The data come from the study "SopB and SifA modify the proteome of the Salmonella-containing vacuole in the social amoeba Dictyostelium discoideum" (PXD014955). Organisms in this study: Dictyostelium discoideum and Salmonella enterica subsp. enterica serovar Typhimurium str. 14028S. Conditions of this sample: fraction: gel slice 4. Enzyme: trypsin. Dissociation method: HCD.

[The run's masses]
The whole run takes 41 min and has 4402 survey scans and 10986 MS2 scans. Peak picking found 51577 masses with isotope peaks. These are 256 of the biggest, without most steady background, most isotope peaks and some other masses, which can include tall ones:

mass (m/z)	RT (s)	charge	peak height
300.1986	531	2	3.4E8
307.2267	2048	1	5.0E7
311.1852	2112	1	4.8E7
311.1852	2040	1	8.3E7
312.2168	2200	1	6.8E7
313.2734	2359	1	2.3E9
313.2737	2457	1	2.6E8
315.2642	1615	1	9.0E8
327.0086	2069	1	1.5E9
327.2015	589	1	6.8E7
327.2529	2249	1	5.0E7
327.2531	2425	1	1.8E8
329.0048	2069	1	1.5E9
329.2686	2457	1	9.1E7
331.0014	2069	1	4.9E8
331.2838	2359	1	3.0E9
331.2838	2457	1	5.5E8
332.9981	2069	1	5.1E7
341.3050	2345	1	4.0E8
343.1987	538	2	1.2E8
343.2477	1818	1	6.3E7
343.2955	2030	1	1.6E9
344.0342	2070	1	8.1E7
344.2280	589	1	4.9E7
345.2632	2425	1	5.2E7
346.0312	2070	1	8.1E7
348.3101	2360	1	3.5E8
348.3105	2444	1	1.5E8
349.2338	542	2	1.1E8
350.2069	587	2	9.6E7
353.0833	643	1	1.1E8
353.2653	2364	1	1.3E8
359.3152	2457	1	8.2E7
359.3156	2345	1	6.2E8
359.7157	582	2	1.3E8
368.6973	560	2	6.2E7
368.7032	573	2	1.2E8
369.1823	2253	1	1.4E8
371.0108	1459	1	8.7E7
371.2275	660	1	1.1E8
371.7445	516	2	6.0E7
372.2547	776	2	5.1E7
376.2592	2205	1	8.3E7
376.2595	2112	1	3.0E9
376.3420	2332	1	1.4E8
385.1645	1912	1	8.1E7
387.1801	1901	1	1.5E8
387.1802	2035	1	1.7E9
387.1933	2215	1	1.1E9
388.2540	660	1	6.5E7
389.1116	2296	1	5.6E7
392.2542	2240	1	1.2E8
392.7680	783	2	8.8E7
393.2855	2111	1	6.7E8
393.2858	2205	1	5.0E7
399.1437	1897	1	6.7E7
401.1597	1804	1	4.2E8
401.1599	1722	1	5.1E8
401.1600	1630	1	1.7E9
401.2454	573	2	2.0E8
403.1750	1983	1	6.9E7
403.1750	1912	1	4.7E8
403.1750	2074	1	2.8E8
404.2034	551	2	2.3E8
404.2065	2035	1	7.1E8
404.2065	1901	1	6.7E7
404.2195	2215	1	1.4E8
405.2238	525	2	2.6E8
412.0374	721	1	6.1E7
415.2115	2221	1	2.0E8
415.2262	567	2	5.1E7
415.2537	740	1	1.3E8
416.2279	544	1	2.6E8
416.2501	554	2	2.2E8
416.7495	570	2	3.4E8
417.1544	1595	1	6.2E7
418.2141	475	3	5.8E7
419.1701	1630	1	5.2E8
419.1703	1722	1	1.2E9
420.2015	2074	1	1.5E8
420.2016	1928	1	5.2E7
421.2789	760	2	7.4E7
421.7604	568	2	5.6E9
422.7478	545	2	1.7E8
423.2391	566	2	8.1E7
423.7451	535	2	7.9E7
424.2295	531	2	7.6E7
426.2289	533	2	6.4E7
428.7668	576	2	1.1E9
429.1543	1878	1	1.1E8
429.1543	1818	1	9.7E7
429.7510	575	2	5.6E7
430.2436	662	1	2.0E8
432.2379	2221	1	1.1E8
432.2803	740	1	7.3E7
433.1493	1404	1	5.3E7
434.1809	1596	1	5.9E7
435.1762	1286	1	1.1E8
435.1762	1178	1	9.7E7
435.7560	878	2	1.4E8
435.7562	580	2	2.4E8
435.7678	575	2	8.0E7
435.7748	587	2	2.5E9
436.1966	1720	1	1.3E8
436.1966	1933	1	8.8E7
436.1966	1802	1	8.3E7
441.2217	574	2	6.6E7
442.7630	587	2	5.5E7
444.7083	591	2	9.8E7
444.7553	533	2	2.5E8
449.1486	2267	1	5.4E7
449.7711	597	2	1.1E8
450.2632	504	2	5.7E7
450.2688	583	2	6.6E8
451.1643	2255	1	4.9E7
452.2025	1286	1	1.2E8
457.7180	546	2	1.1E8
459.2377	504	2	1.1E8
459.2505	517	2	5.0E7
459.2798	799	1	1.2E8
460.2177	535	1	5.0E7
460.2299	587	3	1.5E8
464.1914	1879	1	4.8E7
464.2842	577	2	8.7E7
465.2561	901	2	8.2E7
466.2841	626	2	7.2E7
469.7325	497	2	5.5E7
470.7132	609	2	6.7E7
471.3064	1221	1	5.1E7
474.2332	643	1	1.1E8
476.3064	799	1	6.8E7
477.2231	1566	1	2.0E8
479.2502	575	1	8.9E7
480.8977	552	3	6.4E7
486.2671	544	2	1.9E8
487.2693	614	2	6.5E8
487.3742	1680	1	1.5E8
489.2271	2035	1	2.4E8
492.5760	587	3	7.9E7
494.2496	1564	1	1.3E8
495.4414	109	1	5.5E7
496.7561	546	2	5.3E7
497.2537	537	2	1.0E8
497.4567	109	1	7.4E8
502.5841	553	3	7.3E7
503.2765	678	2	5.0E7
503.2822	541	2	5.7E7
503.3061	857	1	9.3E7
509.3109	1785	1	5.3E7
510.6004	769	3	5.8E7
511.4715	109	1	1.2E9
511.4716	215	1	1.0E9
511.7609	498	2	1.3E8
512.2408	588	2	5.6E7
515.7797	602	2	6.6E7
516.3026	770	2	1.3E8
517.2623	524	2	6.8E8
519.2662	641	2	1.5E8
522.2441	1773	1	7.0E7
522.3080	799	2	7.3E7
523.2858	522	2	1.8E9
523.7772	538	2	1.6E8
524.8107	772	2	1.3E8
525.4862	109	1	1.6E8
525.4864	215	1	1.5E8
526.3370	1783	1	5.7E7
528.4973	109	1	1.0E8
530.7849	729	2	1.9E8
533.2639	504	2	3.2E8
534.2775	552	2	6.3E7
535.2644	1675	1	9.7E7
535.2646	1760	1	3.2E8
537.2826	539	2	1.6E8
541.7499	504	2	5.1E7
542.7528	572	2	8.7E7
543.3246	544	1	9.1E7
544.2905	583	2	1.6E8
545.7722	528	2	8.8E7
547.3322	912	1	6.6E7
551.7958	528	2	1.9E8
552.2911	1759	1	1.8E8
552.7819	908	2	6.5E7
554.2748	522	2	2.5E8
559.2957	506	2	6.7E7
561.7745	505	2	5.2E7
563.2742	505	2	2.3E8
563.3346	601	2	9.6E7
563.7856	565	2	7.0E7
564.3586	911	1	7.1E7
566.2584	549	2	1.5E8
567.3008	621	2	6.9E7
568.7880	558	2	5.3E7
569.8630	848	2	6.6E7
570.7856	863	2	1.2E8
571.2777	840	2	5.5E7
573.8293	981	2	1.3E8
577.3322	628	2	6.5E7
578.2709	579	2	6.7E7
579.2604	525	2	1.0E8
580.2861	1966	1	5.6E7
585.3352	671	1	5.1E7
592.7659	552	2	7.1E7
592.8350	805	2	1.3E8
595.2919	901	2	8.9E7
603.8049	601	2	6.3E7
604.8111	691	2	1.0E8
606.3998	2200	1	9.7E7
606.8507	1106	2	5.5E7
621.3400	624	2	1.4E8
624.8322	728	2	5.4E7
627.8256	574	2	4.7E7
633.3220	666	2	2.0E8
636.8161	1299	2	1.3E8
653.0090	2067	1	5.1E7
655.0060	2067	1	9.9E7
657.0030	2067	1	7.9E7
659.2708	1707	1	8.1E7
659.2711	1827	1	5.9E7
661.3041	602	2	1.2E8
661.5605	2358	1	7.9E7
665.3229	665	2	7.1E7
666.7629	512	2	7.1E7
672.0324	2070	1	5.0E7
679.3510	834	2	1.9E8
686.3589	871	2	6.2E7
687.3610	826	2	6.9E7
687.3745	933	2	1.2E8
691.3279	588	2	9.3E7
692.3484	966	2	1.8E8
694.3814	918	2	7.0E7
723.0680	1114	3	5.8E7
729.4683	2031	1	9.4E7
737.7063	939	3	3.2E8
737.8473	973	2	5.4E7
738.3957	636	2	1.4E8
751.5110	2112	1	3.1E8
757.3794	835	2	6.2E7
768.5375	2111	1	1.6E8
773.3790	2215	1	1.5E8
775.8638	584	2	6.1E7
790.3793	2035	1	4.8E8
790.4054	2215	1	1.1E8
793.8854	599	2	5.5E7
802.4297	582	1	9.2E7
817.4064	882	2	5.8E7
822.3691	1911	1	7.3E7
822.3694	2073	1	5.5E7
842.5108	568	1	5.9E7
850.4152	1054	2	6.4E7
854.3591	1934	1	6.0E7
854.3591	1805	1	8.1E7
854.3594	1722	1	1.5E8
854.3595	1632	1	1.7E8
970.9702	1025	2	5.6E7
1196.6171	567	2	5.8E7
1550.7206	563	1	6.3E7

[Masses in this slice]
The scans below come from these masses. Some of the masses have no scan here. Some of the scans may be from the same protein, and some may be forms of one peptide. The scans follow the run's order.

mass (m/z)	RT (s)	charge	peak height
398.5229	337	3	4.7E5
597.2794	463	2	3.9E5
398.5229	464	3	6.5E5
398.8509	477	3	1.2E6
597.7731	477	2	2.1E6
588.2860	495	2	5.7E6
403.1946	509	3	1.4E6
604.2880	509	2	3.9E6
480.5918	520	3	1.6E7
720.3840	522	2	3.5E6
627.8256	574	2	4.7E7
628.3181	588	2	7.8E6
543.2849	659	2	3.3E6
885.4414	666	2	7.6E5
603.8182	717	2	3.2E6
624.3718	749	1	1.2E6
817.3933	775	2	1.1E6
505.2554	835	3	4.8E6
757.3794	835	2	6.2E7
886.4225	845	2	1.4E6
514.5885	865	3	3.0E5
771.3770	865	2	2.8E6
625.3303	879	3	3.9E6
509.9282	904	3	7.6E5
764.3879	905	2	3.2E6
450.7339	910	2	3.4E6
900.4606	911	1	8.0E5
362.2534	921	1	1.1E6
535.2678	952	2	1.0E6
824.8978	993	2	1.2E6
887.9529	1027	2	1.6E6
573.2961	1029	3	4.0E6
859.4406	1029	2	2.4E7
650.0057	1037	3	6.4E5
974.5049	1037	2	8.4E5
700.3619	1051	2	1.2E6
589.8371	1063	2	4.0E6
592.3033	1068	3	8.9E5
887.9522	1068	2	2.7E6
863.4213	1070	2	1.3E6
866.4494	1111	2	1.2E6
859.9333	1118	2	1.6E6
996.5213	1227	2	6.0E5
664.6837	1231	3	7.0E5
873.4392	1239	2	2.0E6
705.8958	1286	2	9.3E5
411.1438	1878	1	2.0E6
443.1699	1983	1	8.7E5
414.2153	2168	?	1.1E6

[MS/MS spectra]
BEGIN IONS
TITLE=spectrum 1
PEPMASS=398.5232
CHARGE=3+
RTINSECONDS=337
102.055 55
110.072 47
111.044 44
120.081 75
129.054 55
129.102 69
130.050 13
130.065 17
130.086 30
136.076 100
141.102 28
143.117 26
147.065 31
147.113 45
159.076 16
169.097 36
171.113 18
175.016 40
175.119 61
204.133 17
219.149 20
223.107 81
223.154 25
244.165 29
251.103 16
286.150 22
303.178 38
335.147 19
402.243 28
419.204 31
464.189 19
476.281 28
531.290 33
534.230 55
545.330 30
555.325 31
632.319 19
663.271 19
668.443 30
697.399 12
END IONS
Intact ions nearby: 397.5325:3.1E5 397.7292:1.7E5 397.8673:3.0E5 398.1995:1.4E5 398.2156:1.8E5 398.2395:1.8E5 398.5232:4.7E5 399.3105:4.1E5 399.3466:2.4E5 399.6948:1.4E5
Possible identities:
* RFDDEEVQR | 99%
Matched peaks: 175.119 = y1; 303.178 = y2; 402.243 = y3; 531.290 = y4; 419.204 = b3; 534.230 = b4; 663.271 = b5; 286.150 = y2-17; 102.055 = imm E; 120.081 = imm F

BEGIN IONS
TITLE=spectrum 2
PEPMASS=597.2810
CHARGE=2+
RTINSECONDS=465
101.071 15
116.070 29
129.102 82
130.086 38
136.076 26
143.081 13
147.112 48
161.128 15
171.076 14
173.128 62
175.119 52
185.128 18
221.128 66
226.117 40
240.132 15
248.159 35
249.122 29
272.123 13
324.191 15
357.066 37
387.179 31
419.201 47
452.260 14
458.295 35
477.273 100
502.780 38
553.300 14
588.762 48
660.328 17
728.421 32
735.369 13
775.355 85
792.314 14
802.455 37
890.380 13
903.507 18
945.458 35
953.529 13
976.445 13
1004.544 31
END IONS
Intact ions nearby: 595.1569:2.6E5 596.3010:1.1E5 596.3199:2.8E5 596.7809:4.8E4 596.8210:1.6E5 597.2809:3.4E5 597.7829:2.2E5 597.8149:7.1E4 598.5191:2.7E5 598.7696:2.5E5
Possible identities:
* RFDDEEVQR | 99%
Matched peaks: 175.119 = y1; 660.328 = y5; 775.355 = y6; 890.380 = y7; 419.201 = b3; 792.314 = b6; 588.762 = precursor-17^2; 101.071 = imm Q

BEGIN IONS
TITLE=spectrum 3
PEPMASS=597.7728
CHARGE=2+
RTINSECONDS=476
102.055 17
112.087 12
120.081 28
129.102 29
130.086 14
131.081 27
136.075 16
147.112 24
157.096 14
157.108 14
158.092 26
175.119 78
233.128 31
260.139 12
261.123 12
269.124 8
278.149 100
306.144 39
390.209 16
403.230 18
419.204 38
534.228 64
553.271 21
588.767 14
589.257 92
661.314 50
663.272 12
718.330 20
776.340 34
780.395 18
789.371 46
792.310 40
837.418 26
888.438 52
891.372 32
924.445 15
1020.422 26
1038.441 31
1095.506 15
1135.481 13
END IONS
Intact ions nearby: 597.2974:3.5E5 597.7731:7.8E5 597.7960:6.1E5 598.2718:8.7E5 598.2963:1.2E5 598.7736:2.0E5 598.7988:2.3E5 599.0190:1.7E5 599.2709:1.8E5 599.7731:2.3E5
Compared with scan 1, the neutral mass is about 0.98 Da heavier. The peaks in common include scan 1's b3, b4, b5 and y1. Shifted by that mass: scan 1's y3 to 403.230.
Possible identities:
* RFDDEEVQ[+0.9840]R | 98%
Matched peaks: 175.119 = y1; 403.230 = y3; 661.314 = y5; 776.340 = y6; 1038.441 = y8; 419.204 = b3; 534.228 = b4; 663.272 = b5; 792.310 = b6; 891.372 = b7; 1020.422 = b8; 157.108 = y1-18; 158.092 = y1-17; 588.767 = precursor-18^2; 589.257 = precursor-17^2; 102.055 = imm E; 112.087 = imm R-17; 120.081 = imm F

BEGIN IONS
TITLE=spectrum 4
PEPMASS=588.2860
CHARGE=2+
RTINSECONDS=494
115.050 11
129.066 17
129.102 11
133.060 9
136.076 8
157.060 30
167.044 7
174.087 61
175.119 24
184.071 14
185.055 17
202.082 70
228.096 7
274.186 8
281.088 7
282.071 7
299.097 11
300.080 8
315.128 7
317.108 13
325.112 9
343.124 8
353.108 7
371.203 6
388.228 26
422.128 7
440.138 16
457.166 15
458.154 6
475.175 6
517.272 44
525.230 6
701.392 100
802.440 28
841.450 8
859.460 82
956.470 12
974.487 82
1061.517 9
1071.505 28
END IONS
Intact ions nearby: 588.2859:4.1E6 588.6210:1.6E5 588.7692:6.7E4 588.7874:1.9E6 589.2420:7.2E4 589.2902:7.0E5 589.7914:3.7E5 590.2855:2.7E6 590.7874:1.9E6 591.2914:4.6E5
Possible identities:
* NSDGTIAENVR | 99%
Matched peaks: 175.119 = y1; 274.186 = y2; 388.228 = y3; 517.272 = y4; 701.392 = y6; 802.440 = y7; 859.460 = y8; 974.487 = y9; 1061.517 = y10; 202.082 = b2; 317.108 = b3; 475.175 = b5; 371.203 = y3-17; 841.450 = y8-18; 956.470 = y9-18; 184.071 = b2-18; 185.055 = b2-17; 299.097 = b3-18; 300.080 = b3-17; 457.166 = b5-18; 458.154 = b5-17; 174.087 = a2; 315.128 = int(AEN)

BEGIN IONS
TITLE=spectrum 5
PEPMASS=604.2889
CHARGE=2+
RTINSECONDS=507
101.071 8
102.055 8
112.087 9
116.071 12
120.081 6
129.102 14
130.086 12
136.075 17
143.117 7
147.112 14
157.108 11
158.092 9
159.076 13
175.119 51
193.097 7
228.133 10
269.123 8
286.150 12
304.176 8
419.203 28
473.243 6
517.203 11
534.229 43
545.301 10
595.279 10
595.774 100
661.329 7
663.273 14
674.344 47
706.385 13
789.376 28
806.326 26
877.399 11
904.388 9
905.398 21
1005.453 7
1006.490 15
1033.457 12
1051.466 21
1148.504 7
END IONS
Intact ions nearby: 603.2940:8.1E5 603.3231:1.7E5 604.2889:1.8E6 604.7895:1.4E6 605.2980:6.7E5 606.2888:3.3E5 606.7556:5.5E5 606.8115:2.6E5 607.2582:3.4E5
Against scan 1, the neutral mass is about 14.02 Da heavier. Shared peaks include scan 1's b3, b4, b5 and y1. Moved by the same mass: that scan's y4 to 545.301.
Possible identities:
* RFDDEE[+14.0157]VQR | 90%
Matched peaks: 175.119 = y1; 545.301 = y4; 674.344 = y5; 789.376 = y6; 904.388 = y7; 1051.466 = y8; 304.176 = b2; 419.203 = b3; 534.229 = b4; 663.273 = b5; 806.326 = b6; 905.398 = b7; 1033.457 = b8; 157.108 = y1-18; 158.092 = y1-17; 286.150 = y2-17; 517.203 = b4-17; 877.399 = a7; 595.279 = precursor-18^2; 595.774 = precursor-17^2; 228.133 = int(VQ); 101.071 = imm Q; 102.055 = imm E; 112.087 = imm R-17; 120.081 = imm F

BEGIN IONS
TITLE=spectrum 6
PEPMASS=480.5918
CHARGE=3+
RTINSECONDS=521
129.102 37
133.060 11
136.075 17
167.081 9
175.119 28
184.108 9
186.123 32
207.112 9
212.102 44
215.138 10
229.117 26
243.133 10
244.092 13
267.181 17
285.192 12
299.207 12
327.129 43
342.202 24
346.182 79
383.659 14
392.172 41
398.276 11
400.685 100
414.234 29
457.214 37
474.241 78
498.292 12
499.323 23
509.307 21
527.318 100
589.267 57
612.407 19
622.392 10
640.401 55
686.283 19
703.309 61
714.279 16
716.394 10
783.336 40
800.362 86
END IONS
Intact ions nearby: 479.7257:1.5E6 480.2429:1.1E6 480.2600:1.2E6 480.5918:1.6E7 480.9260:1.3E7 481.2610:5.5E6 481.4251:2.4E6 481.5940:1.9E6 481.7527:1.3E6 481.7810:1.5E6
Possible identities:
* GKVEIIPNDQGNR | 99%
Matched peaks: 175.119 = y1; 346.182 = y3; 474.241 = y4; 589.267 = y5; 703.309 = y6; 800.362 = y7; 400.685 = y7^2; 186.123 = b2; 285.192 = b3; 414.234 = b4; 527.318 = b5; 640.401 = b6; 457.214 = y4-17; 686.283 = y6-17; 783.336 = y7-17; 392.172 = y7-17^2; 267.181 = b3-18; 509.307 = b5-18; 622.392 = b6-18; 499.323 = a5; 612.407 = a6; 184.108 = int(PN-28); 212.102 = int(PN); 215.138 = int(EI-28); 229.117 = int(VE); 243.133 = int(EI); 244.092 = int(DQ); 327.129 = int(PND); 342.202 = int(VEI)

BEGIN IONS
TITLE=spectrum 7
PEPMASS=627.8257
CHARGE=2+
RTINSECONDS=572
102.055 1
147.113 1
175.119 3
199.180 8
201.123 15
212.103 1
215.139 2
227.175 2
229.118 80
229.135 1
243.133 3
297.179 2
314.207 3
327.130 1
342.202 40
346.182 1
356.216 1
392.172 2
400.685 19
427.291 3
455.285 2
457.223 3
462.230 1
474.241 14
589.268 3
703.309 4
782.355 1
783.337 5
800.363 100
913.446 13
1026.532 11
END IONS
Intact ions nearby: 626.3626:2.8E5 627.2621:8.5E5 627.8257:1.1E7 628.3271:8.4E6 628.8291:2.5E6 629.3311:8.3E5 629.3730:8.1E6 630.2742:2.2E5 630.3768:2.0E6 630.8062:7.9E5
Against scan 6, the neutral mass is about 185.12 Da lighter. Shared peaks include scan 6's y1, y3, y4, y5, y6, y7 and y7^2. Shifted by that mass: scan 6's b4 to 229.118 (b2 here), b5 to 342.202 (b3 here), b6 to 455.285 (b4 here).
Possible identities:
* VEIIPNDQGNR | 99%
Matched peaks: 175.119 = y1; 346.182 = y3; 474.241 = y4; 589.268 = y5; 703.309 = y6; 800.363 = y7; 400.685 = y7^2; 913.446 = y8; 457.223 = y8^2; 1026.532 = y9; 229.118 = b2; 342.202 = b3; 455.285 = b4; 782.355 = y7-18; 783.337 = y7-17; 392.172 = y7-17^2; 201.123 = a2; 314.207 = a3; 427.291 = a4; 199.180 = int(II-28); 212.103 = int(PN); 215.139 = int(EI-28); 227.175 = int(II); 243.133 = int(EI); 327.130 = int(PND); 356.216 = int(EII); 102.055 = imm E

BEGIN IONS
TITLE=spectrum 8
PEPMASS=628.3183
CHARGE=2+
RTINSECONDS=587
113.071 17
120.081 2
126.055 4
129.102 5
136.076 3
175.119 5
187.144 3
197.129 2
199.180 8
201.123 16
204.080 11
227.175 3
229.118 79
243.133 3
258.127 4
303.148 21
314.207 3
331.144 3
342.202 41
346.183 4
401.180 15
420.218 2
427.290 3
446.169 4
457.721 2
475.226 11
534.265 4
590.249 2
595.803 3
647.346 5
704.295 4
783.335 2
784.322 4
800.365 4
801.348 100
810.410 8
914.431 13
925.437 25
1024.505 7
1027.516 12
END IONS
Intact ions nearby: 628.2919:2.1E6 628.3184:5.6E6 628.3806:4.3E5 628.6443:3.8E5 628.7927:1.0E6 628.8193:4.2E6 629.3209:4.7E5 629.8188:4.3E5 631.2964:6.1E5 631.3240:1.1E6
Against scan 7, the neutral mass is about 0.99 Da heavier. The peaks in common include scan 7's b2, b3, y1 and y3. Shifted by that mass, divided by the ion's charge: that scan's y4 to 475.226, y5 to 590.249, y6 to 704.295, y7 to 801.348, y7^2 to 401.180.
Possible identities:
* VEIIPNDQ[+0.9840]GNR | 95%
Matched peaks: 175.119 = y1; 346.183 = y3; 475.226 = y4; 590.249 = y5; 704.295 = y6; 801.348 = y7; 401.180 = y7^2; 914.431 = y8; 457.721 = y8^2; 1027.516 = y9; 229.118 = b2; 342.202 = b3; 783.335 = y7-18; 784.322 = y7-17; 201.123 = a2; 314.207 = a3; 199.180 = int(II-28); 227.175 = int(II); 243.133 = int(EI)

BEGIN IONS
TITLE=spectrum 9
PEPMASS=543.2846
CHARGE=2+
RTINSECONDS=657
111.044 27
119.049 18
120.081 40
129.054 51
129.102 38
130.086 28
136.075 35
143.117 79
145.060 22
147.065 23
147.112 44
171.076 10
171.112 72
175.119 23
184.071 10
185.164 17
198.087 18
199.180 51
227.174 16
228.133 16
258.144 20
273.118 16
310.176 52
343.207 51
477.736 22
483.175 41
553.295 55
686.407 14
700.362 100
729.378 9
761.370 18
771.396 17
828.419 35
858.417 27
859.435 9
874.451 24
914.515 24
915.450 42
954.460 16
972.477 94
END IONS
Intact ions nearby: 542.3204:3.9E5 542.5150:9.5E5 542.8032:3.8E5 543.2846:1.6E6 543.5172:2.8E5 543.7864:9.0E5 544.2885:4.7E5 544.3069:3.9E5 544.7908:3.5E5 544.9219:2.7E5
Possible identities:
* LGSGAFGSVYK | 99%
Matched peaks: 147.112 = y1; 310.176 = y2; 553.295 = y5; 700.362 = y6; 771.396 = y7; 828.419 = y8; 915.450 = y9; 972.477 = y10; 171.112 = b2; 258.144 = b3; 129.102 = y1-18; 130.086 = y1-17; 954.460 = y10-18; 477.736 = y10-18^2; 143.117 = a2; 145.060 = int(GS); 273.118 = int(GSGA); 120.081 = imm F; 136.075 = imm Y

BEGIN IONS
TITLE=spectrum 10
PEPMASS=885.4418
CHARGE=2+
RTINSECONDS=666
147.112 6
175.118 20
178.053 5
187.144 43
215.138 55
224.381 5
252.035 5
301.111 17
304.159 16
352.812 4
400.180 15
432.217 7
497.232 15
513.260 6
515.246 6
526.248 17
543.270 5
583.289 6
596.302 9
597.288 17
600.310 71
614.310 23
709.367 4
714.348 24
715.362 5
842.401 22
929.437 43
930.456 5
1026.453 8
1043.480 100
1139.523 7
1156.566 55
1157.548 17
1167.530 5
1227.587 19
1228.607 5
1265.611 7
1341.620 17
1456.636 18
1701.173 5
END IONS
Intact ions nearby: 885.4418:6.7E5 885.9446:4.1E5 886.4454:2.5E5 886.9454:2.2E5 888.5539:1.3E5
Possible identities:
* TLVDNAINSQNPAQER | 99%
Matched peaks: 175.118 = y1; 304.159 = y2; 432.217 = y3; 600.310 = y5; 714.348 = y6; 842.401 = y7; 929.437 = y8; 1043.480 = y9; 1156.566 = y10; 1227.587 = y11; 1341.620 = y12; 215.138 = b2; 543.270 = b5; 614.310 = b6; 583.289 = y5-17; 1026.453 = y9-17; 1139.523 = y10-17; 526.248 = b5-17; 596.302 = b6-18; 597.288 = b6-17; 187.144 = a2; 301.111 = int(DNA); 400.180 = int(VDNA)

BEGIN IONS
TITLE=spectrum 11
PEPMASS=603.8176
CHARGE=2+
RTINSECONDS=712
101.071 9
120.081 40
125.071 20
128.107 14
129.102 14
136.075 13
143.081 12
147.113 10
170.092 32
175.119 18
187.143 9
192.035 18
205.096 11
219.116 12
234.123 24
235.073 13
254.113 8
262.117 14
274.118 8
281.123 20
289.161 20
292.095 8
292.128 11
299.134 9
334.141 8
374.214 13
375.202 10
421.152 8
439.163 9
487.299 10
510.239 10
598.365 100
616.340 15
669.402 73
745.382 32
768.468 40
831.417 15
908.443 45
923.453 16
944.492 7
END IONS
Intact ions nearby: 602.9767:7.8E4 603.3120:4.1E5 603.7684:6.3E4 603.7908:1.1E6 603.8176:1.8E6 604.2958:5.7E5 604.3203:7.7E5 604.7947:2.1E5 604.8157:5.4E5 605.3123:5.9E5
Possible identities:
* FGSM[+15.9949]VAPLVGGR | 99%
Matched peaks: 175.119 = y1; 289.161 = y3; 598.365 = y6; 669.402 = y7; 768.468 = y8; 205.096 = b2; 292.128 = b3; 439.163 = b4; 274.118 = b3-18; 421.152 = b4-18; 235.073 = int(SM[+15.9949]); 292.095 = int(GSM[+15.9949]); 334.141 = int(SM[+15.9949]V); 120.081 = imm F

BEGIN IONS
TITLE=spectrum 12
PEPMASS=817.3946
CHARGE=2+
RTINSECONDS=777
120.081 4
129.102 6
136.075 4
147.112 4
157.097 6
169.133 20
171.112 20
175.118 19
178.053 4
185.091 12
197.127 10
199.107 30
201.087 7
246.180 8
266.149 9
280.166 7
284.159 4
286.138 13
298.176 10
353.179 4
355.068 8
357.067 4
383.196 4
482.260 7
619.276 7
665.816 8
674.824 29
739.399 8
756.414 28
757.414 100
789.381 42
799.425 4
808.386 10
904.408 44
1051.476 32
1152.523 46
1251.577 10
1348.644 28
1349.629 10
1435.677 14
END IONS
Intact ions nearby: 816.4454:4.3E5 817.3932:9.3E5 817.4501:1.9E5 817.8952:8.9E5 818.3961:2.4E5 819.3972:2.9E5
Possible identities:
* TPSPVTFN[+0.9840]GINSAGDR | 99%
Matched peaks: 175.118 = y1; 619.276 = y6; 789.381 = y8; 904.408 = y9; 1051.476 = y10; 1152.523 = y11; 1348.644 = y13; 674.824 = y13^2; 1435.677 = y14; 199.107 = b2; 286.138 = b3; 482.260 = b5; 665.816 = y13-18^2; 171.112 = a2; 808.386 = precursor-18^2; 157.097 = int(PS-28); 169.133 = int(PV-28); 185.091 = int(PS); 197.127 = int(PV); 266.149 = int(SPV-18); 280.166 = int(PVT-18); 284.159 = int(SPV); 298.176 = int(PVT); 120.081 = imm F

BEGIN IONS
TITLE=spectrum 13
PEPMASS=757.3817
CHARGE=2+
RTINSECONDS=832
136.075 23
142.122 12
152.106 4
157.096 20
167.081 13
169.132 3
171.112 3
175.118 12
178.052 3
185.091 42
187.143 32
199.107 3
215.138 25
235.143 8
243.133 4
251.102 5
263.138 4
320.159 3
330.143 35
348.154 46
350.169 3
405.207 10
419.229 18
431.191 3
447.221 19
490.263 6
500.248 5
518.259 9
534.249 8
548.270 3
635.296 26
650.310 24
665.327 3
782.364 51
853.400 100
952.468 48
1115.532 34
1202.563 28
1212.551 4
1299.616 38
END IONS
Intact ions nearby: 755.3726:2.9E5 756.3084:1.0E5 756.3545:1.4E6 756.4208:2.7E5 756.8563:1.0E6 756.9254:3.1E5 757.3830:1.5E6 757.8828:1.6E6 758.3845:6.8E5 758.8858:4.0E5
Possible identities:
* ITPSYVAFTETER | 99%
Matched peaks: 175.118 = y1; 405.207 = y3; 534.249 = y4; 635.296 = y5; 782.364 = y6; 853.400 = y7; 952.468 = y8; 1115.532 = y9; 1202.563 = y10; 1299.616 = y11; 650.310 = y11^2; 215.138 = b2; 187.143 = a2; 157.096 = int(PS-28); 167.081 = int(PS-18); 171.112 = int(VA); 185.091 = int(PS); 199.107 = int(TP); 235.143 = int(YV-28); 251.102 = int(SY); 263.138 = int(YV); 320.159 = int(AFT); 330.143 = int(PSY-18); 348.154 = int(PSY); 350.169 = int(SYV); 419.229 = int(VAFT); 447.221 = int(PSYV); 518.259 = int(PSYVA); 665.327 = int(PSYVAF); 136.075 = imm Y

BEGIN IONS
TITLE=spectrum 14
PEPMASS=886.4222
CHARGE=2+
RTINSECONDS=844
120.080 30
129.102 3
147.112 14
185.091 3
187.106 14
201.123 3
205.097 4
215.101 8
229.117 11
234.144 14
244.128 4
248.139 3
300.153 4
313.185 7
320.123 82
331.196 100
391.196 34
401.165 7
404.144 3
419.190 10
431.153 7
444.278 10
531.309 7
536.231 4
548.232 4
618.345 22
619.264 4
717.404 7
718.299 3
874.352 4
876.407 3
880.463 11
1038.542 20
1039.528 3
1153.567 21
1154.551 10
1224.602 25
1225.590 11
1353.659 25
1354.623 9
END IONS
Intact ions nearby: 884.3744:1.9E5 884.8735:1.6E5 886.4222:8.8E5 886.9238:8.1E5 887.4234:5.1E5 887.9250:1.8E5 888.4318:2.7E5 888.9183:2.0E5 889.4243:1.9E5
Possible identities:
* FGDVEADGTYVSSIPSK | 99%
Matched peaks: 147.112 = y1; 234.144 = y2; 331.196 = y3; 444.278 = y4; 531.309 = y5; 618.345 = y6; 717.404 = y7; 1038.542 = y10; 1153.567 = y11; 1224.602 = y12; 205.097 = b2; 320.123 = b3; 419.190 = b4; 548.232 = b5; 619.264 = b6; 129.102 = y1-18; 313.185 = y3-18; 874.352 = b9-18; 391.196 = a4; 185.091 = int(PS); 187.106 = int(VS); 201.123 = int(SI); 215.101 = int(DV); 229.117 = int(VE); 300.153 = int(VEA); 401.165 = int(GDVE); 120.080 = imm F

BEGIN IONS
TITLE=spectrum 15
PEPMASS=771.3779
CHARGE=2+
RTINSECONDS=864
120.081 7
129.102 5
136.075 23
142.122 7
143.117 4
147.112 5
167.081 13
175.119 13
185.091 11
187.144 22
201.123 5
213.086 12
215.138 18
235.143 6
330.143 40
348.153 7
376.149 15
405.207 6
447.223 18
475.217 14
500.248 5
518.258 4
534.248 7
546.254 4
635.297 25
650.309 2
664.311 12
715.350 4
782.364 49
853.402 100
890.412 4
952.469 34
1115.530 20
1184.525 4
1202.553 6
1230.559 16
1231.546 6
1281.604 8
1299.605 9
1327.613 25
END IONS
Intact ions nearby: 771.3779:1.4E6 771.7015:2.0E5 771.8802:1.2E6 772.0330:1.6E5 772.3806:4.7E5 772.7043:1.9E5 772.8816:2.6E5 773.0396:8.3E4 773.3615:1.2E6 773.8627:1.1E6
Compared with scan 13, the neutral mass is about 27.99 Da heavier. The peaks in common include scan 13's y1, y3, y4, y5, y6, y7, y8 and y9. Shifted by that mass, divided by the ion's charge: that scan's y10 to 1230.559, y11 to 1327.613, y11^2 to 664.311.
Possible identities:
* ITPS[+27.9949]YVAFTETER | 90%
Matched peaks: 175.119 = y1; 405.207 = y3; 534.248 = y4; 635.297 = y5; 782.364 = y6; 853.402 = y7; 952.469 = y8; 1115.530 = y9; 1230.559 = y10; 1327.613 = y11; 664.311 = y11^2; 215.138 = b2; 187.144 = a2; 185.091 = int(PS[+27.9949]-28); 213.086 = int(PS[+27.9949]); 376.149 = int(PS[+27.9949]Y); 475.217 = int(PS[+27.9949]YV); 546.254 = int(PS[+27.9949]YVA); 120.081 = imm F; 136.075 = imm Y

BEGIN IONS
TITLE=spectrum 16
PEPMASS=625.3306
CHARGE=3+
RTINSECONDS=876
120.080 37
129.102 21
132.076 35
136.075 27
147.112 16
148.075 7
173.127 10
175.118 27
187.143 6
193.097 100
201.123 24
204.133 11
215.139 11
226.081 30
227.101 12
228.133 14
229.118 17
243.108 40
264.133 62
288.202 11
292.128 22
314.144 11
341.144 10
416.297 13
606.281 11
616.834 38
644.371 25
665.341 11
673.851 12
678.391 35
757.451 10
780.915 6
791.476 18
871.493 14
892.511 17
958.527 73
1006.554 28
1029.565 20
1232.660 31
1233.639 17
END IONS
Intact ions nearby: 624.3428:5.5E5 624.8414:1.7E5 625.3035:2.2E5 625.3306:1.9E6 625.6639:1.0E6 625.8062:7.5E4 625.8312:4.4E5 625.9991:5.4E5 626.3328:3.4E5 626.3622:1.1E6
Possible identities:
* NQATLNPENTIFDIKR | 99%
Matched peaks: 175.118 = y1; 416.297 = y3; 678.391 = y5; 791.476 = y6; 1232.660 = y10; 616.834 = y10^2; 673.851 = y11^2; 780.915 = y13^2; 243.108 = b2; 314.144 = b3; 665.341 = y11-17^2; 226.081 = b2-17; 341.144 = int(NPE); 120.080 = imm F

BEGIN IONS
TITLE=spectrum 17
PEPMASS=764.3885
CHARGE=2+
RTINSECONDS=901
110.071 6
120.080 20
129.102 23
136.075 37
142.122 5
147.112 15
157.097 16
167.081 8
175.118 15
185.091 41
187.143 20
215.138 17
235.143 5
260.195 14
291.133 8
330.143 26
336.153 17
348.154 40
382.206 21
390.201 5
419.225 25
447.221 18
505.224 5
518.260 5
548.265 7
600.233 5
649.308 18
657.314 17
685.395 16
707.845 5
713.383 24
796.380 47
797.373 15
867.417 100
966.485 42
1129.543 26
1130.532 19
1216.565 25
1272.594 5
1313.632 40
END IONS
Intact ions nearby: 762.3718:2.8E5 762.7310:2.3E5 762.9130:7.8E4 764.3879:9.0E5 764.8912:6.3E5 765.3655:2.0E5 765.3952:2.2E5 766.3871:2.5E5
Compared with scan 13, this peptide measures about 14.01 Da heavier. The peaks in common include scan 13's b2 and y1. Moved by the same mass: that scan's y3 to 419.225, y4 to 548.265, y5 to 649.308, y6 to 796.380, y7 to 867.417.
Possible identities:
* ITPSYVAFTETE[+14.0157]R | 85%
* ITPSYVAFTE[+14.0157]TER | 5%
Matched peaks for the first candidate: 175.118 = y1; 419.225 = y3; 548.265 = y4; 649.308 = y5; 796.380 = y6; 867.417 = y7; 966.485 = y8; 1129.543 = y9; 1313.632 = y11; 657.314 = y11^2; 707.845 = y12^2; 215.138 = b2; 187.143 = a2; 157.097 = int(PS-28); 167.081 = int(PS-18); 185.091 = int(PS); 330.143 = int(PSY-18); 348.154 = int(PSY); 447.221 = int(PSYV); 518.260 = int(PSYVA); 120.080 = imm F; 136.075 = imm Y

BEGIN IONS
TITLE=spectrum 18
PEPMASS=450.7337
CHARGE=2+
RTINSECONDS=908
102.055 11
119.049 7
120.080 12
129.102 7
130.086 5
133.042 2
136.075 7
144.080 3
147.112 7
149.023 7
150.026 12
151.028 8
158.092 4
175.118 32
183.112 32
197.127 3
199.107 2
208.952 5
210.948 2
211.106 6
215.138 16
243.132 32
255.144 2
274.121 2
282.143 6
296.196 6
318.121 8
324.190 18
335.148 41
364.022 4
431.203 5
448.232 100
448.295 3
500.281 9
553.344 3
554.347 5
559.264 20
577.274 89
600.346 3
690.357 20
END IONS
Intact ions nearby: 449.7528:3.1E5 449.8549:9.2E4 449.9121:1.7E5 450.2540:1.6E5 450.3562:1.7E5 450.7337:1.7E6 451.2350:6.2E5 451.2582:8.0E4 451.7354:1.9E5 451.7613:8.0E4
Possible identities:
* [-17.0265]-QVLELC[+57.0215]R | 99%
Matched peaks: 175.118 = y1; 335.148 = y2; 448.232 = y3; 577.274 = y4; 690.357 = y5; 211.106 = b2; 324.190 = b3; 158.092 = y1-17; 318.121 = y2-17; 431.203 = y3-17; 559.264 = y4-18; 183.112 = a2; 296.196 = a3; 215.138 = int(LE-28); 243.132 = int(LE); 274.121 = int(LC[+57.0215]); 102.055 = imm E; 133.042 = imm C(cam)

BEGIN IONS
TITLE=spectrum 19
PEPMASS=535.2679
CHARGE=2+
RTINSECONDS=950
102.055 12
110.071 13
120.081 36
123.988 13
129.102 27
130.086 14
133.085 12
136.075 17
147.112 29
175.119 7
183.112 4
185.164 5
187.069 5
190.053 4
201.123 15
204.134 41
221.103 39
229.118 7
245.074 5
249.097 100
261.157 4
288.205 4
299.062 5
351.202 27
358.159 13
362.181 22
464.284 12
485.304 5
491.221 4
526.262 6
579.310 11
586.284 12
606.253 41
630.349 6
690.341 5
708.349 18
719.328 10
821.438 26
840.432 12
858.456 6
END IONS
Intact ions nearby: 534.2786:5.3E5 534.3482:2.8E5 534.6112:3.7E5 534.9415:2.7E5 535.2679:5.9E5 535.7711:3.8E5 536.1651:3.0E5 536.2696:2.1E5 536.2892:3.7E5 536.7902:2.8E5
Possible identities:
* [-17.0265]-QHLEDLFGK | 99%
Matched peaks: 147.112 = y1; 204.134 = y2; 351.202 = y3; 464.284 = y4; 579.310 = y5; 708.349 = y6; 821.438 = y7; 249.097 = b2; 362.181 = b3; 491.221 = b4; 606.253 = b5; 719.328 = b6; 129.102 = y1-18; 130.086 = y1-17; 690.341 = y6-18; 221.103 = a2; 526.262 = precursor-18^2; 201.123 = int(DL-28); 229.118 = int(DL); 245.074 = int(ED); 261.157 = int(LF); 358.159 = int(LED); 102.055 = imm E; 110.071 = imm H; 120.081 = imm F

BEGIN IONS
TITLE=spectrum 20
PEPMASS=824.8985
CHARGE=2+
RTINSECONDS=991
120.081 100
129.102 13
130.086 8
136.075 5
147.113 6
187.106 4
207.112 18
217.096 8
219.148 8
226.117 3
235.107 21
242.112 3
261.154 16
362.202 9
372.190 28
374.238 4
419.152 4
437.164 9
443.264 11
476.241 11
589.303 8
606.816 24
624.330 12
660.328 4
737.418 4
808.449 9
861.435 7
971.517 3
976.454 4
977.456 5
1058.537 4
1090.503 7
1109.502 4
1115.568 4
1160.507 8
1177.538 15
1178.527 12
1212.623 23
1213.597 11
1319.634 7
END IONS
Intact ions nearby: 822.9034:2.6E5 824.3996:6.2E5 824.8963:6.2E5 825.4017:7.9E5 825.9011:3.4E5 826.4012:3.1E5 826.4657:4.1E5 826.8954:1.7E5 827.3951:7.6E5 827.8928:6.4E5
Possible identities:
* FSSDPGSYAISYLNK | 99%
Matched peaks: 147.113 = y1; 261.154 = y2; 374.238 = y3; 624.330 = y5; 737.418 = y6; 808.449 = y7; 971.517 = y8; 1058.537 = y9; 1115.568 = y10; 1212.623 = y11; 606.816 = y11^2; 235.107 = b2; 437.164 = b4; 129.102 = y1-18; 130.086 = y1-17; 217.096 = b2-18; 419.152 = b4-18; 207.112 = a2; 242.112 = int(PGS); 120.081 = imm F; 136.075 = imm Y

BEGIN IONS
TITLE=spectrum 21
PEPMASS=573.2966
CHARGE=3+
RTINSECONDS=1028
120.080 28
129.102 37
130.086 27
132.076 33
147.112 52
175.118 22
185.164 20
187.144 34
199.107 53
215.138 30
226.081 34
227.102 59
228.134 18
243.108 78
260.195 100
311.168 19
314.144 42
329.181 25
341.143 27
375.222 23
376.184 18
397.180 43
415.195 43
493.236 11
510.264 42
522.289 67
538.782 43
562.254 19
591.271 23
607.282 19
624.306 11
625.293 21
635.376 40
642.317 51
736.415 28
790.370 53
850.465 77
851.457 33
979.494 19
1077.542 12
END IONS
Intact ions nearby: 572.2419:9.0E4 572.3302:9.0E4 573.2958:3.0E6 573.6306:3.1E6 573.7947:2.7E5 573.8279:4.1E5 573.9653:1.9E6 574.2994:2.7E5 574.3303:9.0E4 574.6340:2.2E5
Relative to scan 16, the neutral mass is about 156.10 Da lighter. Shared peaks include that scan's b2 and b3. Shifted by that mass, divided by the ion's charge: that scan's y3 to 260.195 (y2 here), y5 to 522.289 (y4 here), y6 to 635.376 (y5 here), y10^2 to 538.782 (y9^2 here).
Possible identities:
* NQATLNPENTIFDIK | 99%
Matched peaks: 147.112 = y1; 260.195 = y2; 375.222 = y3; 522.289 = y4; 635.376 = y5; 736.415 = y6; 850.465 = y7; 979.494 = y8; 538.782 = y9^2; 243.108 = b2; 314.144 = b3; 415.195 = b4; 642.317 = b6; 129.102 = y1-18; 130.086 = y1-17; 226.081 = b2-17; 397.180 = b4-18; 510.264 = b5-18; 624.306 = b6-18; 625.293 = b6-17; 187.144 = int(TL-28); 199.107 = int(PE-28); 215.138 = int(TL); 227.102 = int(PE); 228.134 = int(LN); 311.168 = int(TLN-18); 329.181 = int(TLN); 341.143 = int(NPE); 376.184 = int(IFD); 120.080 = imm F

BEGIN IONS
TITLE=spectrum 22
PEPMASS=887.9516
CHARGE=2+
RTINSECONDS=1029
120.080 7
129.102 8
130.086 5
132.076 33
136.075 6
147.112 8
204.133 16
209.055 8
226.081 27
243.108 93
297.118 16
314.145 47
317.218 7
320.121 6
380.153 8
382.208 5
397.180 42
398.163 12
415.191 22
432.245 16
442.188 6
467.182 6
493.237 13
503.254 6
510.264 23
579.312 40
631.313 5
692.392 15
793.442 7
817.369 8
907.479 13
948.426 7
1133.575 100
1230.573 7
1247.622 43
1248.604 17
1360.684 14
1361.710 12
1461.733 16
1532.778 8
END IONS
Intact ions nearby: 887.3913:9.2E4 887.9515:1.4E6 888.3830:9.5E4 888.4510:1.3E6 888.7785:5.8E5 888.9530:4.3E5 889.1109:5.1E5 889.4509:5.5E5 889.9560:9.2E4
Possible identities:
* NQATLNPENTIFD[+57.0215]IK | 45%
Matched peaks: 147.112 = y1; 432.245 = y3; 579.312 = y4; 692.392 = y5; 793.442 = y6; 907.479 = y7; 1133.575 = y9; 1247.622 = y10; 1360.684 = y11; 1461.733 = y12; 1532.778 = y13; 243.108 = b2; 314.145 = b3; 415.191 = b4; 129.102 = y1-18; 130.086 = y1-17; 1230.573 = y10-17; 226.081 = b2-17; 297.118 = b3-17; 397.180 = b4-18; 398.163 = b4-17; 510.264 = b5-18; 320.121 = int(FD[+57.0215]); 442.188 = int(PENT); 120.080 = imm F

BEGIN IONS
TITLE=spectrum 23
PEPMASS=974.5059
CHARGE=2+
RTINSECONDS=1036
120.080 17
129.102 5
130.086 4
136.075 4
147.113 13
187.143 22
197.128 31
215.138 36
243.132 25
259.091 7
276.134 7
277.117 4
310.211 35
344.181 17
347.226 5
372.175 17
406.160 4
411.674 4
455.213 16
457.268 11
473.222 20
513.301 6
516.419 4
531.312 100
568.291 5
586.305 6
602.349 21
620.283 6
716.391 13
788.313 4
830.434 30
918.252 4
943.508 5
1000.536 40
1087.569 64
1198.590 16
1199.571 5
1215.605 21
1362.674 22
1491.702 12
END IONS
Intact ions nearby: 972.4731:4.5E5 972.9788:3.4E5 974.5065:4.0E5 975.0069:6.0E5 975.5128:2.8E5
Possible identities:
* ITLEEFQSGINNAPSSLK | 99%
Matched peaks: 147.113 = y1; 347.226 = y3; 531.312 = y5; 602.349 = y6; 716.391 = y7; 830.434 = y8; 943.508 = y9; 1000.536 = y10; 1087.569 = y11; 215.138 = b2; 457.268 = b4; 586.305 = b5; 129.102 = y1-18; 130.086 = y1-17; 513.301 = y5-18; 1198.590 = y12-17; 197.128 = b2-18; 310.211 = b3-18; 568.291 = b5-18; 187.143 = a2; 243.132 = int(LE); 259.091 = int(EE); 276.134 = int(FQ); 277.117 = int(EF); 344.181 = int(TLE); 372.175 = int(LEE); 406.160 = int(EEF); 473.222 = int(TLEE); 120.080 = imm F

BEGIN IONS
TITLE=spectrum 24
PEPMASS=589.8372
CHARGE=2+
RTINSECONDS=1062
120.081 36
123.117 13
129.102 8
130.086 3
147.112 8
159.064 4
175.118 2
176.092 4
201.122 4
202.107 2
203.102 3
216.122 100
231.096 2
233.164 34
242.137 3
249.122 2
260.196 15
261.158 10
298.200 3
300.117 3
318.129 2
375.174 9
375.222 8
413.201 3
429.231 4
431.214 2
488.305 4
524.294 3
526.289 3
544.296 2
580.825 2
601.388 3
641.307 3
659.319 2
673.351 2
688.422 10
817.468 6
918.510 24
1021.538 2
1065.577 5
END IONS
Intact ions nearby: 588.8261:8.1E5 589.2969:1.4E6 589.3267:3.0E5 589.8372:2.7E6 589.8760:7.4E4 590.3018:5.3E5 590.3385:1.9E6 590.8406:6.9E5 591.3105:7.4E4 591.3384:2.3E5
Possible identities:
* LFTESLIDLK | 99%
Matched peaks: 147.112 = y1; 260.196 = y2; 375.222 = y3; 488.305 = y4; 601.388 = y5; 688.422 = y6; 817.468 = y7; 918.510 = y8; 1065.577 = y9; 261.158 = b2; 129.102 = y1-18; 130.086 = y1-17; 673.351 = b6-18; 233.164 = a2; 580.825 = precursor-18^2; 201.122 = int(SL); 203.102 = int(TE-28); 231.096 = int(TE); 249.122 = int(FT); 300.117 = int(TES-18); 318.129 = int(TES); 429.231 = int(SLID); 431.214 = int(TESL); 120.081 = imm F

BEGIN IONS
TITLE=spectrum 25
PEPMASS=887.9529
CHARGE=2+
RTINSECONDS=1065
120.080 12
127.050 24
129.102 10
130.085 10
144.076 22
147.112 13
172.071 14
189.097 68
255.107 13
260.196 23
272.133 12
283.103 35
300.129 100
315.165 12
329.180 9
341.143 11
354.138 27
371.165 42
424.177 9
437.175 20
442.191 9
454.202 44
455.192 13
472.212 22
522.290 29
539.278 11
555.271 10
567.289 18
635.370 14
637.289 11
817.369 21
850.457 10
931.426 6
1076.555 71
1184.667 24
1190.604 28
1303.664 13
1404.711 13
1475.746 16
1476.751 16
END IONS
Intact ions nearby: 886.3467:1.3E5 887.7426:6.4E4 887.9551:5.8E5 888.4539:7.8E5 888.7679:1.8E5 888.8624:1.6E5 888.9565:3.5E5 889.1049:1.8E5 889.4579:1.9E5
Relative to scan 21, the neutral mass is about 57.02 Da heavier. The peaks in common include scan 21's y1, y2, y4, y5 and y7. Shifted by that mass: that scan's b2 to 300.129, b3 to 371.165, b4 to 472.212.
Possible identities:
* [+57.0215]-NQATLNPENTIFDIK | 85%
Matched peaks: 147.112 = y1; 260.196 = y2; 522.290 = y4; 635.370 = y5; 850.457 = y7; 1076.555 = y9; 1190.604 = y10; 1303.664 = y11; 1404.711 = y12; 1475.746 = y13; 172.071 = b1; 300.129 = b2; 371.165 = b3; 472.212 = b4; 129.102 = y1-18; 130.085 = y1-17; 283.103 = b2-17; 354.138 = b3-17; 454.202 = b4-18; 455.192 = b4-17; 567.289 = b5-18; 144.076 = a1; 272.133 = a2; 329.180 = int(TLN); 341.143 = int(NPE); 442.191 = int(PENT); 555.271 = int(PENTI); 120.080 = imm F; 1476.751 = y13+i

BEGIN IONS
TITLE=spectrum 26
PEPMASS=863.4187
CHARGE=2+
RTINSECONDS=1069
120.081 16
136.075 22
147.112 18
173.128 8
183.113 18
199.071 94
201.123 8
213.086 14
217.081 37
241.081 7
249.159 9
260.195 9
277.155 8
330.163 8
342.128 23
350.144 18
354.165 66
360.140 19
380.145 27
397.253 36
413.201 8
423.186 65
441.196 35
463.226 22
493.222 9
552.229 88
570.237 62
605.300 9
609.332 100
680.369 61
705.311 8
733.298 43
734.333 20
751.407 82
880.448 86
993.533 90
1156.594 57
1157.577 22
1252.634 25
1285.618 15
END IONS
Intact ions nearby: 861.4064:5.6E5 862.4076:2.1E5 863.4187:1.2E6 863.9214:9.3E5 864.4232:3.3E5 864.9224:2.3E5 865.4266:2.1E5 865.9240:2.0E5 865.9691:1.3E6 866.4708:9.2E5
Possible identities:
* [-17.0265]-QELSEYLEAAPDHIK | 99%
Matched peaks: 147.112 = y1; 260.195 = y2; 397.253 = y3; 609.332 = y5; 680.369 = y6; 751.407 = y7; 880.448 = y8; 993.533 = y9; 1156.594 = y10; 241.081 = b2; 354.165 = b3; 441.196 = b4; 570.237 = b5; 733.298 = b6; 423.186 = b4-18; 552.229 = b5-18; 213.086 = a2; 413.201 = a4; 173.128 = int(LS-28); 183.113 = int(LS-18); 199.071 = int(SE-18); 201.123 = int(LS); 217.081 = int(SE); 249.159 = int(YL-28); 277.155 = int(YL); 330.163 = int(ELS); 350.144 = int(PDH); 380.145 = int(SEY); 463.226 = int(PDHI); 136.075 = imm Y

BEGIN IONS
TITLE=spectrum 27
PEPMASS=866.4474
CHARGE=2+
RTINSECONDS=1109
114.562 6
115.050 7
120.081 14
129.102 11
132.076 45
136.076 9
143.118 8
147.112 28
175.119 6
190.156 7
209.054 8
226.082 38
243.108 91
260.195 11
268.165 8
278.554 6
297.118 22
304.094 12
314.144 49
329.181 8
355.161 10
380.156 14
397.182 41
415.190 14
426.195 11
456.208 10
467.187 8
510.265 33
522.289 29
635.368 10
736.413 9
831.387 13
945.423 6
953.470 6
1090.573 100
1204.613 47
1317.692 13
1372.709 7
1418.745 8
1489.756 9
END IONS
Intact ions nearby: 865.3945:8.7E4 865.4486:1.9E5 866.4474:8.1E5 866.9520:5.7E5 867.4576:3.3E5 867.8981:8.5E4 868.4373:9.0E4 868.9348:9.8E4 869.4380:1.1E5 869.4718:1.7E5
Relative to scan 21, the neutral mass is about 14.01 Da heavier. Shared peaks include scan 21's b2, b3, b4, y1, y2, y4, y5 and y6.
Possible identities:
* NQATLNPE[+14.0157]NTIFDIK | 85%
Matched peaks: 147.112 = y1; 260.195 = y2; 522.289 = y4; 635.368 = y5; 736.413 = y6; 1090.573 = y9; 1204.613 = y10; 1317.692 = y11; 1418.745 = y12; 243.108 = b2; 314.144 = b3; 415.190 = b4; 129.102 = y1-18; 226.082 = b2-17; 297.118 = b3-17; 397.182 = b4-18; 510.265 = b5-18; 329.181 = int(TLN); 355.161 = int(NPE[+14.0157]); 456.208 = int(PE[+14.0157]NT); 120.081 = imm F

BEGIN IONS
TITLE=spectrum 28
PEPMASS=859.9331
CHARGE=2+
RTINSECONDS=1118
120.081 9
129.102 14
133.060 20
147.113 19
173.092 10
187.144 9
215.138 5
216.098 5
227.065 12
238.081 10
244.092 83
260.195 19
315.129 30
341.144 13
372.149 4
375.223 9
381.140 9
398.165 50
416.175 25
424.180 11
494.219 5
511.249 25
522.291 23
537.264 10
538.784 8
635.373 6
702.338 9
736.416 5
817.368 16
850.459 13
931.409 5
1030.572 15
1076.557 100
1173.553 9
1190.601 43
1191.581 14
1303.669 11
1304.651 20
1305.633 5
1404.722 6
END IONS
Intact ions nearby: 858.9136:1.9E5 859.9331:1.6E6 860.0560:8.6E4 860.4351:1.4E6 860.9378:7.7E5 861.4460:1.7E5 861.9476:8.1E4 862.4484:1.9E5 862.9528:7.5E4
Against scan 21, this peptide measures about 0.98 Da heavier. The peaks in common include that scan's y1, y2, y3, y4, y5, y6, y7 and y9^2. Moved by the same mass: scan 21's b2 to 244.092, b3 to 315.129, b4 to 416.175.
Possible identities:
* N[+0.9840]QATLNPENTIFDIK | 75%
* NQ[+0.9840]ATLNPENTIFDIK | 25%
Matched peaks for the first candidate: 147.113 = y1; 260.195 = y2; 375.223 = y3; 522.291 = y4; 635.373 = y5; 736.416 = y6; 850.459 = y7; 1076.557 = y9; 538.784 = y9^2; 1190.601 = y10; 1404.722 = y12; 244.092 = b2; 315.129 = b3; 416.175 = b4; 129.102 = y1-18; 227.065 = b2-17; 398.165 = b4-18; 511.249 = b5-18; 216.098 = a2; 173.092 = int(AT); 187.144 = int(TL-28); 215.138 = int(TL); 341.144 = int(NPE); 702.338 = int(PENTIF); 120.081 = imm F

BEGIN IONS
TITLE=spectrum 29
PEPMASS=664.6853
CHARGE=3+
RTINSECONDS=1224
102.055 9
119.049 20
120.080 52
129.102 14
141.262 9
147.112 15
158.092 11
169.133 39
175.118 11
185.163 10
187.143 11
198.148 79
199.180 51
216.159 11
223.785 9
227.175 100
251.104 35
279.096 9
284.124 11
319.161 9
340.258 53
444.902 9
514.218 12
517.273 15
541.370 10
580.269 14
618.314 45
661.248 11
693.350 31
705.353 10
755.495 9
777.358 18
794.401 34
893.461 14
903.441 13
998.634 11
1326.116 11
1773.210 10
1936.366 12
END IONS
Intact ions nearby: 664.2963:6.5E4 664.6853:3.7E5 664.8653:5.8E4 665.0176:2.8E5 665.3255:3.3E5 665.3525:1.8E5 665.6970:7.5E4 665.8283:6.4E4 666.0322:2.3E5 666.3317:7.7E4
Possible identities:
* LLLVPVDSDM[+15.9949]VTIDNFGK | 90%
Matched peaks: 147.112 = y1; 580.269 = y5; 693.350 = y6; 794.401 = y7; 893.461 = y8; 777.358 = y14^2; 227.175 = b2; 340.258 = b3; 129.102 = y1-18; 199.180 = a2; 661.248 = int(PVDSDM[+15.9949]); 120.080 = imm F

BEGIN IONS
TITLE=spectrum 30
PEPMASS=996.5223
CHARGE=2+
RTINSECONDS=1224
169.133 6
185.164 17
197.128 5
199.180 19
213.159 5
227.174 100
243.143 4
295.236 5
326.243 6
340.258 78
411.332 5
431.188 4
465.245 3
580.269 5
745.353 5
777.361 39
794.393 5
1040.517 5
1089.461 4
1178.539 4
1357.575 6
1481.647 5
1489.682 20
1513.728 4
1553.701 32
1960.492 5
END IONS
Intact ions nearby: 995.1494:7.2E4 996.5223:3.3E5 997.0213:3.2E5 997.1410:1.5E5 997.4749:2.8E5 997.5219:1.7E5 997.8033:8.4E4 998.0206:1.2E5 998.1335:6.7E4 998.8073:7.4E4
The same neutral mass as scan 29, in a different charge state and at about the same time. The peaks in common include scan 29's b2, b3, y5, y7 and y14^2.
Possible identities:
* LLLVPVDSDM[+15.9949]VTIDNFGK | 90%
Matched peaks: 465.245 = y4; 580.269 = y5; 794.393 = y7; 1040.517 = y9; 1357.575 = y12; 1553.701 = y14; 777.361 = y14^2; 227.174 = b2; 340.258 = b3; 199.180 = a2; 169.133 = int(VP-28); 185.164 = int(LV-28); 197.128 = int(VP); 213.159 = int(LV); 326.243 = int(LLV)

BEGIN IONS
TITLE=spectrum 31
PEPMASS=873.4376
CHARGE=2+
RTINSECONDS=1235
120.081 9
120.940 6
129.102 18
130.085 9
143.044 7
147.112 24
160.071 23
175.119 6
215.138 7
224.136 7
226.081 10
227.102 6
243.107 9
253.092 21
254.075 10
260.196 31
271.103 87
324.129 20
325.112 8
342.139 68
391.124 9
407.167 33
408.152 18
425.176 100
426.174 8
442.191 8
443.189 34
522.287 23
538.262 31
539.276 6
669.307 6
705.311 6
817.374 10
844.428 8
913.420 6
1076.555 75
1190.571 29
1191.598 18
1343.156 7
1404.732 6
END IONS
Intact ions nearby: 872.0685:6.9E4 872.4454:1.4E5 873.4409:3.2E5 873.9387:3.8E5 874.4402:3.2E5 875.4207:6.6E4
Relative to scan 21, this peptide measures about 27.99 Da heavier. Recurring here: scan 21's y1, y2 and y4. Moved by the same mass: scan 21's b2 to 271.103, b3 to 342.139, b4 to 443.189.
Possible identities:
* [+27.9949]-NQATLNPENTIFDIK | 90%
Matched peaks: 147.112 = y1; 260.196 = y2; 522.287 = y4; 1076.555 = y9; 1404.732 = y12; 143.044 = b1; 271.103 = b2; 342.139 = b3; 443.189 = b4; 129.102 = y1-18; 130.085 = y1-17; 253.092 = b2-18; 254.075 = b2-17; 324.129 = b3-18; 325.112 = b3-17; 425.176 = b4-18; 538.262 = b5-18; 243.107 = a2; 215.138 = int(TL); 227.102 = int(PE); 442.191 = int(PENT); 120.081 = imm F

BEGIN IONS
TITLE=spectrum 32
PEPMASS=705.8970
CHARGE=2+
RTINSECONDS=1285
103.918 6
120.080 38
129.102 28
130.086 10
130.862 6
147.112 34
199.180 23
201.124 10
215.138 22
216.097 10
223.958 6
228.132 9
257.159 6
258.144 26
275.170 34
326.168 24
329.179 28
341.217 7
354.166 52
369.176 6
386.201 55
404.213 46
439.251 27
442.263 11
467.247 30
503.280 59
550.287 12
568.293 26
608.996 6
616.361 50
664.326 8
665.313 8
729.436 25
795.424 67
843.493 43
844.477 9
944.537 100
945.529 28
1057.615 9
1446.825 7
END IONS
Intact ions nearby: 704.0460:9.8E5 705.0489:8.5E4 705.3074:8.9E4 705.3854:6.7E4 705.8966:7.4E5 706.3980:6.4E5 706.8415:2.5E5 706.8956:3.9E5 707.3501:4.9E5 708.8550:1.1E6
Possible identities:
* [-17.0265]-QEIITNLLVEQK | 99%
Matched peaks: 147.112 = y1; 275.170 = y2; 404.213 = y3; 503.280 = y4; 616.361 = y5; 729.436 = y6; 843.493 = y7; 944.537 = y8; 1057.615 = y9; 354.166 = b3; 467.247 = b4; 568.293 = b5; 795.424 = b7; 129.102 = y1-18; 130.086 = y1-17; 257.159 = y2-18; 258.144 = y2-17; 386.201 = y3-18; 550.287 = b5-18; 664.326 = b6-18; 665.313 = b6-17; 326.168 = a3; 439.251 = a4; 215.138 = int(IT); 216.097 = int(TN); 228.132 = int(NL); 329.179 = int(ITN); 341.217 = int(NLL); 442.263 = int(IITN)

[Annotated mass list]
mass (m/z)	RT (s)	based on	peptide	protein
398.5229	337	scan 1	RFDDEEVQR	bip2
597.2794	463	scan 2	RFDDEEVQR	bip2
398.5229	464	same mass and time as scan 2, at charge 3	RFDDEEVQR	bip2
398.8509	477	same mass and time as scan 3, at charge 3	RFDDEEVQ[+0.9840]R	bip2
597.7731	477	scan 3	RFDDEEVQ[+0.9840]R	bip2
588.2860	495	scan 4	NSDGTIAENVR	Acyl-coenzyme A oxidase (Q54II1)
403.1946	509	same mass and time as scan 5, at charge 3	RFDDEE[+14.0157]VQR	bip2
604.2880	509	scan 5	RFDDEE[+14.0157]VQR	bip2
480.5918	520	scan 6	GKVEIIPNDQGNR	bip2
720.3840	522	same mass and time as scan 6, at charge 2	GKVEIIPNDQGNR	bip2
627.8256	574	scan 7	VEIIPNDQGNR	bip2
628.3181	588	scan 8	VEIIPNDQ[+0.9840]GNR	bip2
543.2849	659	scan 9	LGSGAFGSVYK	shkB
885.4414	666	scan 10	TLVDNAINSQNPAQER	shkB
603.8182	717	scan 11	FGSM[+15.9949]VAPLVGGR	Acyl-coenzyme A oxidase (Q54II1)
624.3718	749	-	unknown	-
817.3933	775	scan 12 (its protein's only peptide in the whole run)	TPSPVTFN[+0.9840]GINSAGDR	Pectin lyase-like family protein (Q54YC0) (rests on one peptide)
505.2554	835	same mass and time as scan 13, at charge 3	ITPSYVAFTETER	bip2
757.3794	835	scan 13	ITPSYVAFTETER	bip2
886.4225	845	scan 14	FGDVEADGTYVSSIPSK	Acyl-coenzyme A oxidase (Q54II1)
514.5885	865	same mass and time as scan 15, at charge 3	ITPS[+27.9949]YVAFTETER	bip2
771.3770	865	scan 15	ITPS[+27.9949]YVAFTETER	bip2
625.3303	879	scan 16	NQATLNPENTIFDIKR	bip2
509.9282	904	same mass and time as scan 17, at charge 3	ITPSYVAFTETE[+14.0157]R (site uncertain)	bip2
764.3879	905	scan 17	ITPSYVAFTETE[+14.0157]R (site uncertain)	bip2
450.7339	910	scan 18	[-17.0265]-QVLELC[+57.0215]R	Acyl-coenzyme A oxidase (Q54II1)
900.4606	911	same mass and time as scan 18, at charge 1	[-17.0265]-QVLELC[+57.0215]R	Acyl-coenzyme A oxidase (Q54II1)
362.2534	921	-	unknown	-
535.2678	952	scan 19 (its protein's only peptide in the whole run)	[-17.0265]-QHLEDLFGK	RNA-binding region RNP-1 domain-containing protein (Q54ZV8) (rests on one peptide)
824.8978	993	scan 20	FSSDPGSYAISYLNK	shkB
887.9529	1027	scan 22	NQATLNPENTIFD[+57.0215]IK (only a guess)	bip2, if the peptide is right
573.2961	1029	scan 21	NQATLNPENTIFDIK	bip2
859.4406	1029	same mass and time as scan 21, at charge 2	NQATLNPENTIFDIK	bip2
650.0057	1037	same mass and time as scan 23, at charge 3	ITLEEFQSGINNAPSSLK	Acyl-coenzyme A oxidase (Q54II1)
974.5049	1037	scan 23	ITLEEFQSGINNAPSSLK	Acyl-coenzyme A oxidase (Q54II1)
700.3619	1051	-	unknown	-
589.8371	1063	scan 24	LFTESLIDLK	shkB
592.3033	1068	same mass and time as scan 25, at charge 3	[+57.0215]-NQATLNPENTIFDIK	bip2
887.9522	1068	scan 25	[+57.0215]-NQATLNPENTIFDIK	bip2
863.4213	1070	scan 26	[-17.0265]-QELSEYLEAAPDHIK	Acyl-coenzyme A oxidase (Q54II1)
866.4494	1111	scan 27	NQATLNPE[+14.0157]NTIFDIK	bip2
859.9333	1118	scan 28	N[+0.9840]QATLNPENTIFDIK (site uncertain)	bip2
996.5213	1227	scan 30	LLLVPVDSDM[+15.9949]VTIDNFGK	shkB
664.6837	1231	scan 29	LLLVPVDSDM[+15.9949]VTIDNFGK	shkB
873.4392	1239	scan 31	[+27.9949]-NQATLNPENTIFDIK	bip2
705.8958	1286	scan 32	[-17.0265]-QEIITNLLVEQK	shkB
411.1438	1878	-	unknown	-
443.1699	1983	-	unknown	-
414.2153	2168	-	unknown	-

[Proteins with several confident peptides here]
- Scans 1, 2, 3, 5, 6, 7, 8, 13, 15, 16, 17, 21, 25, 27, 28 and 31: 6 peptides of Luminal-binding protein 2 (bip2, Q8T869). These scans cover residues 52-77, 85-100 and 105-113 of its 658 residues. Scan 22 may belong here too.
- Scans 4, 11, 14, 18, 23 and 26: 6 peptides of Acyl-coenzyme A oxidase (DDB_G0288735, Q54II1). These scans cover residues 52-66, 250-260, 294-310, 314-325 and 549-573 of its 652 residues.
- Scans 9, 10, 20, 24, 29, 30 and 32: 6 peptides of Dual specificity protein kinase shkB (shkB, Q54IP4). These scans cover residues 35-50, 56-65, 79-90, 180-190, 491-508 and 560-574 of its 653 residues.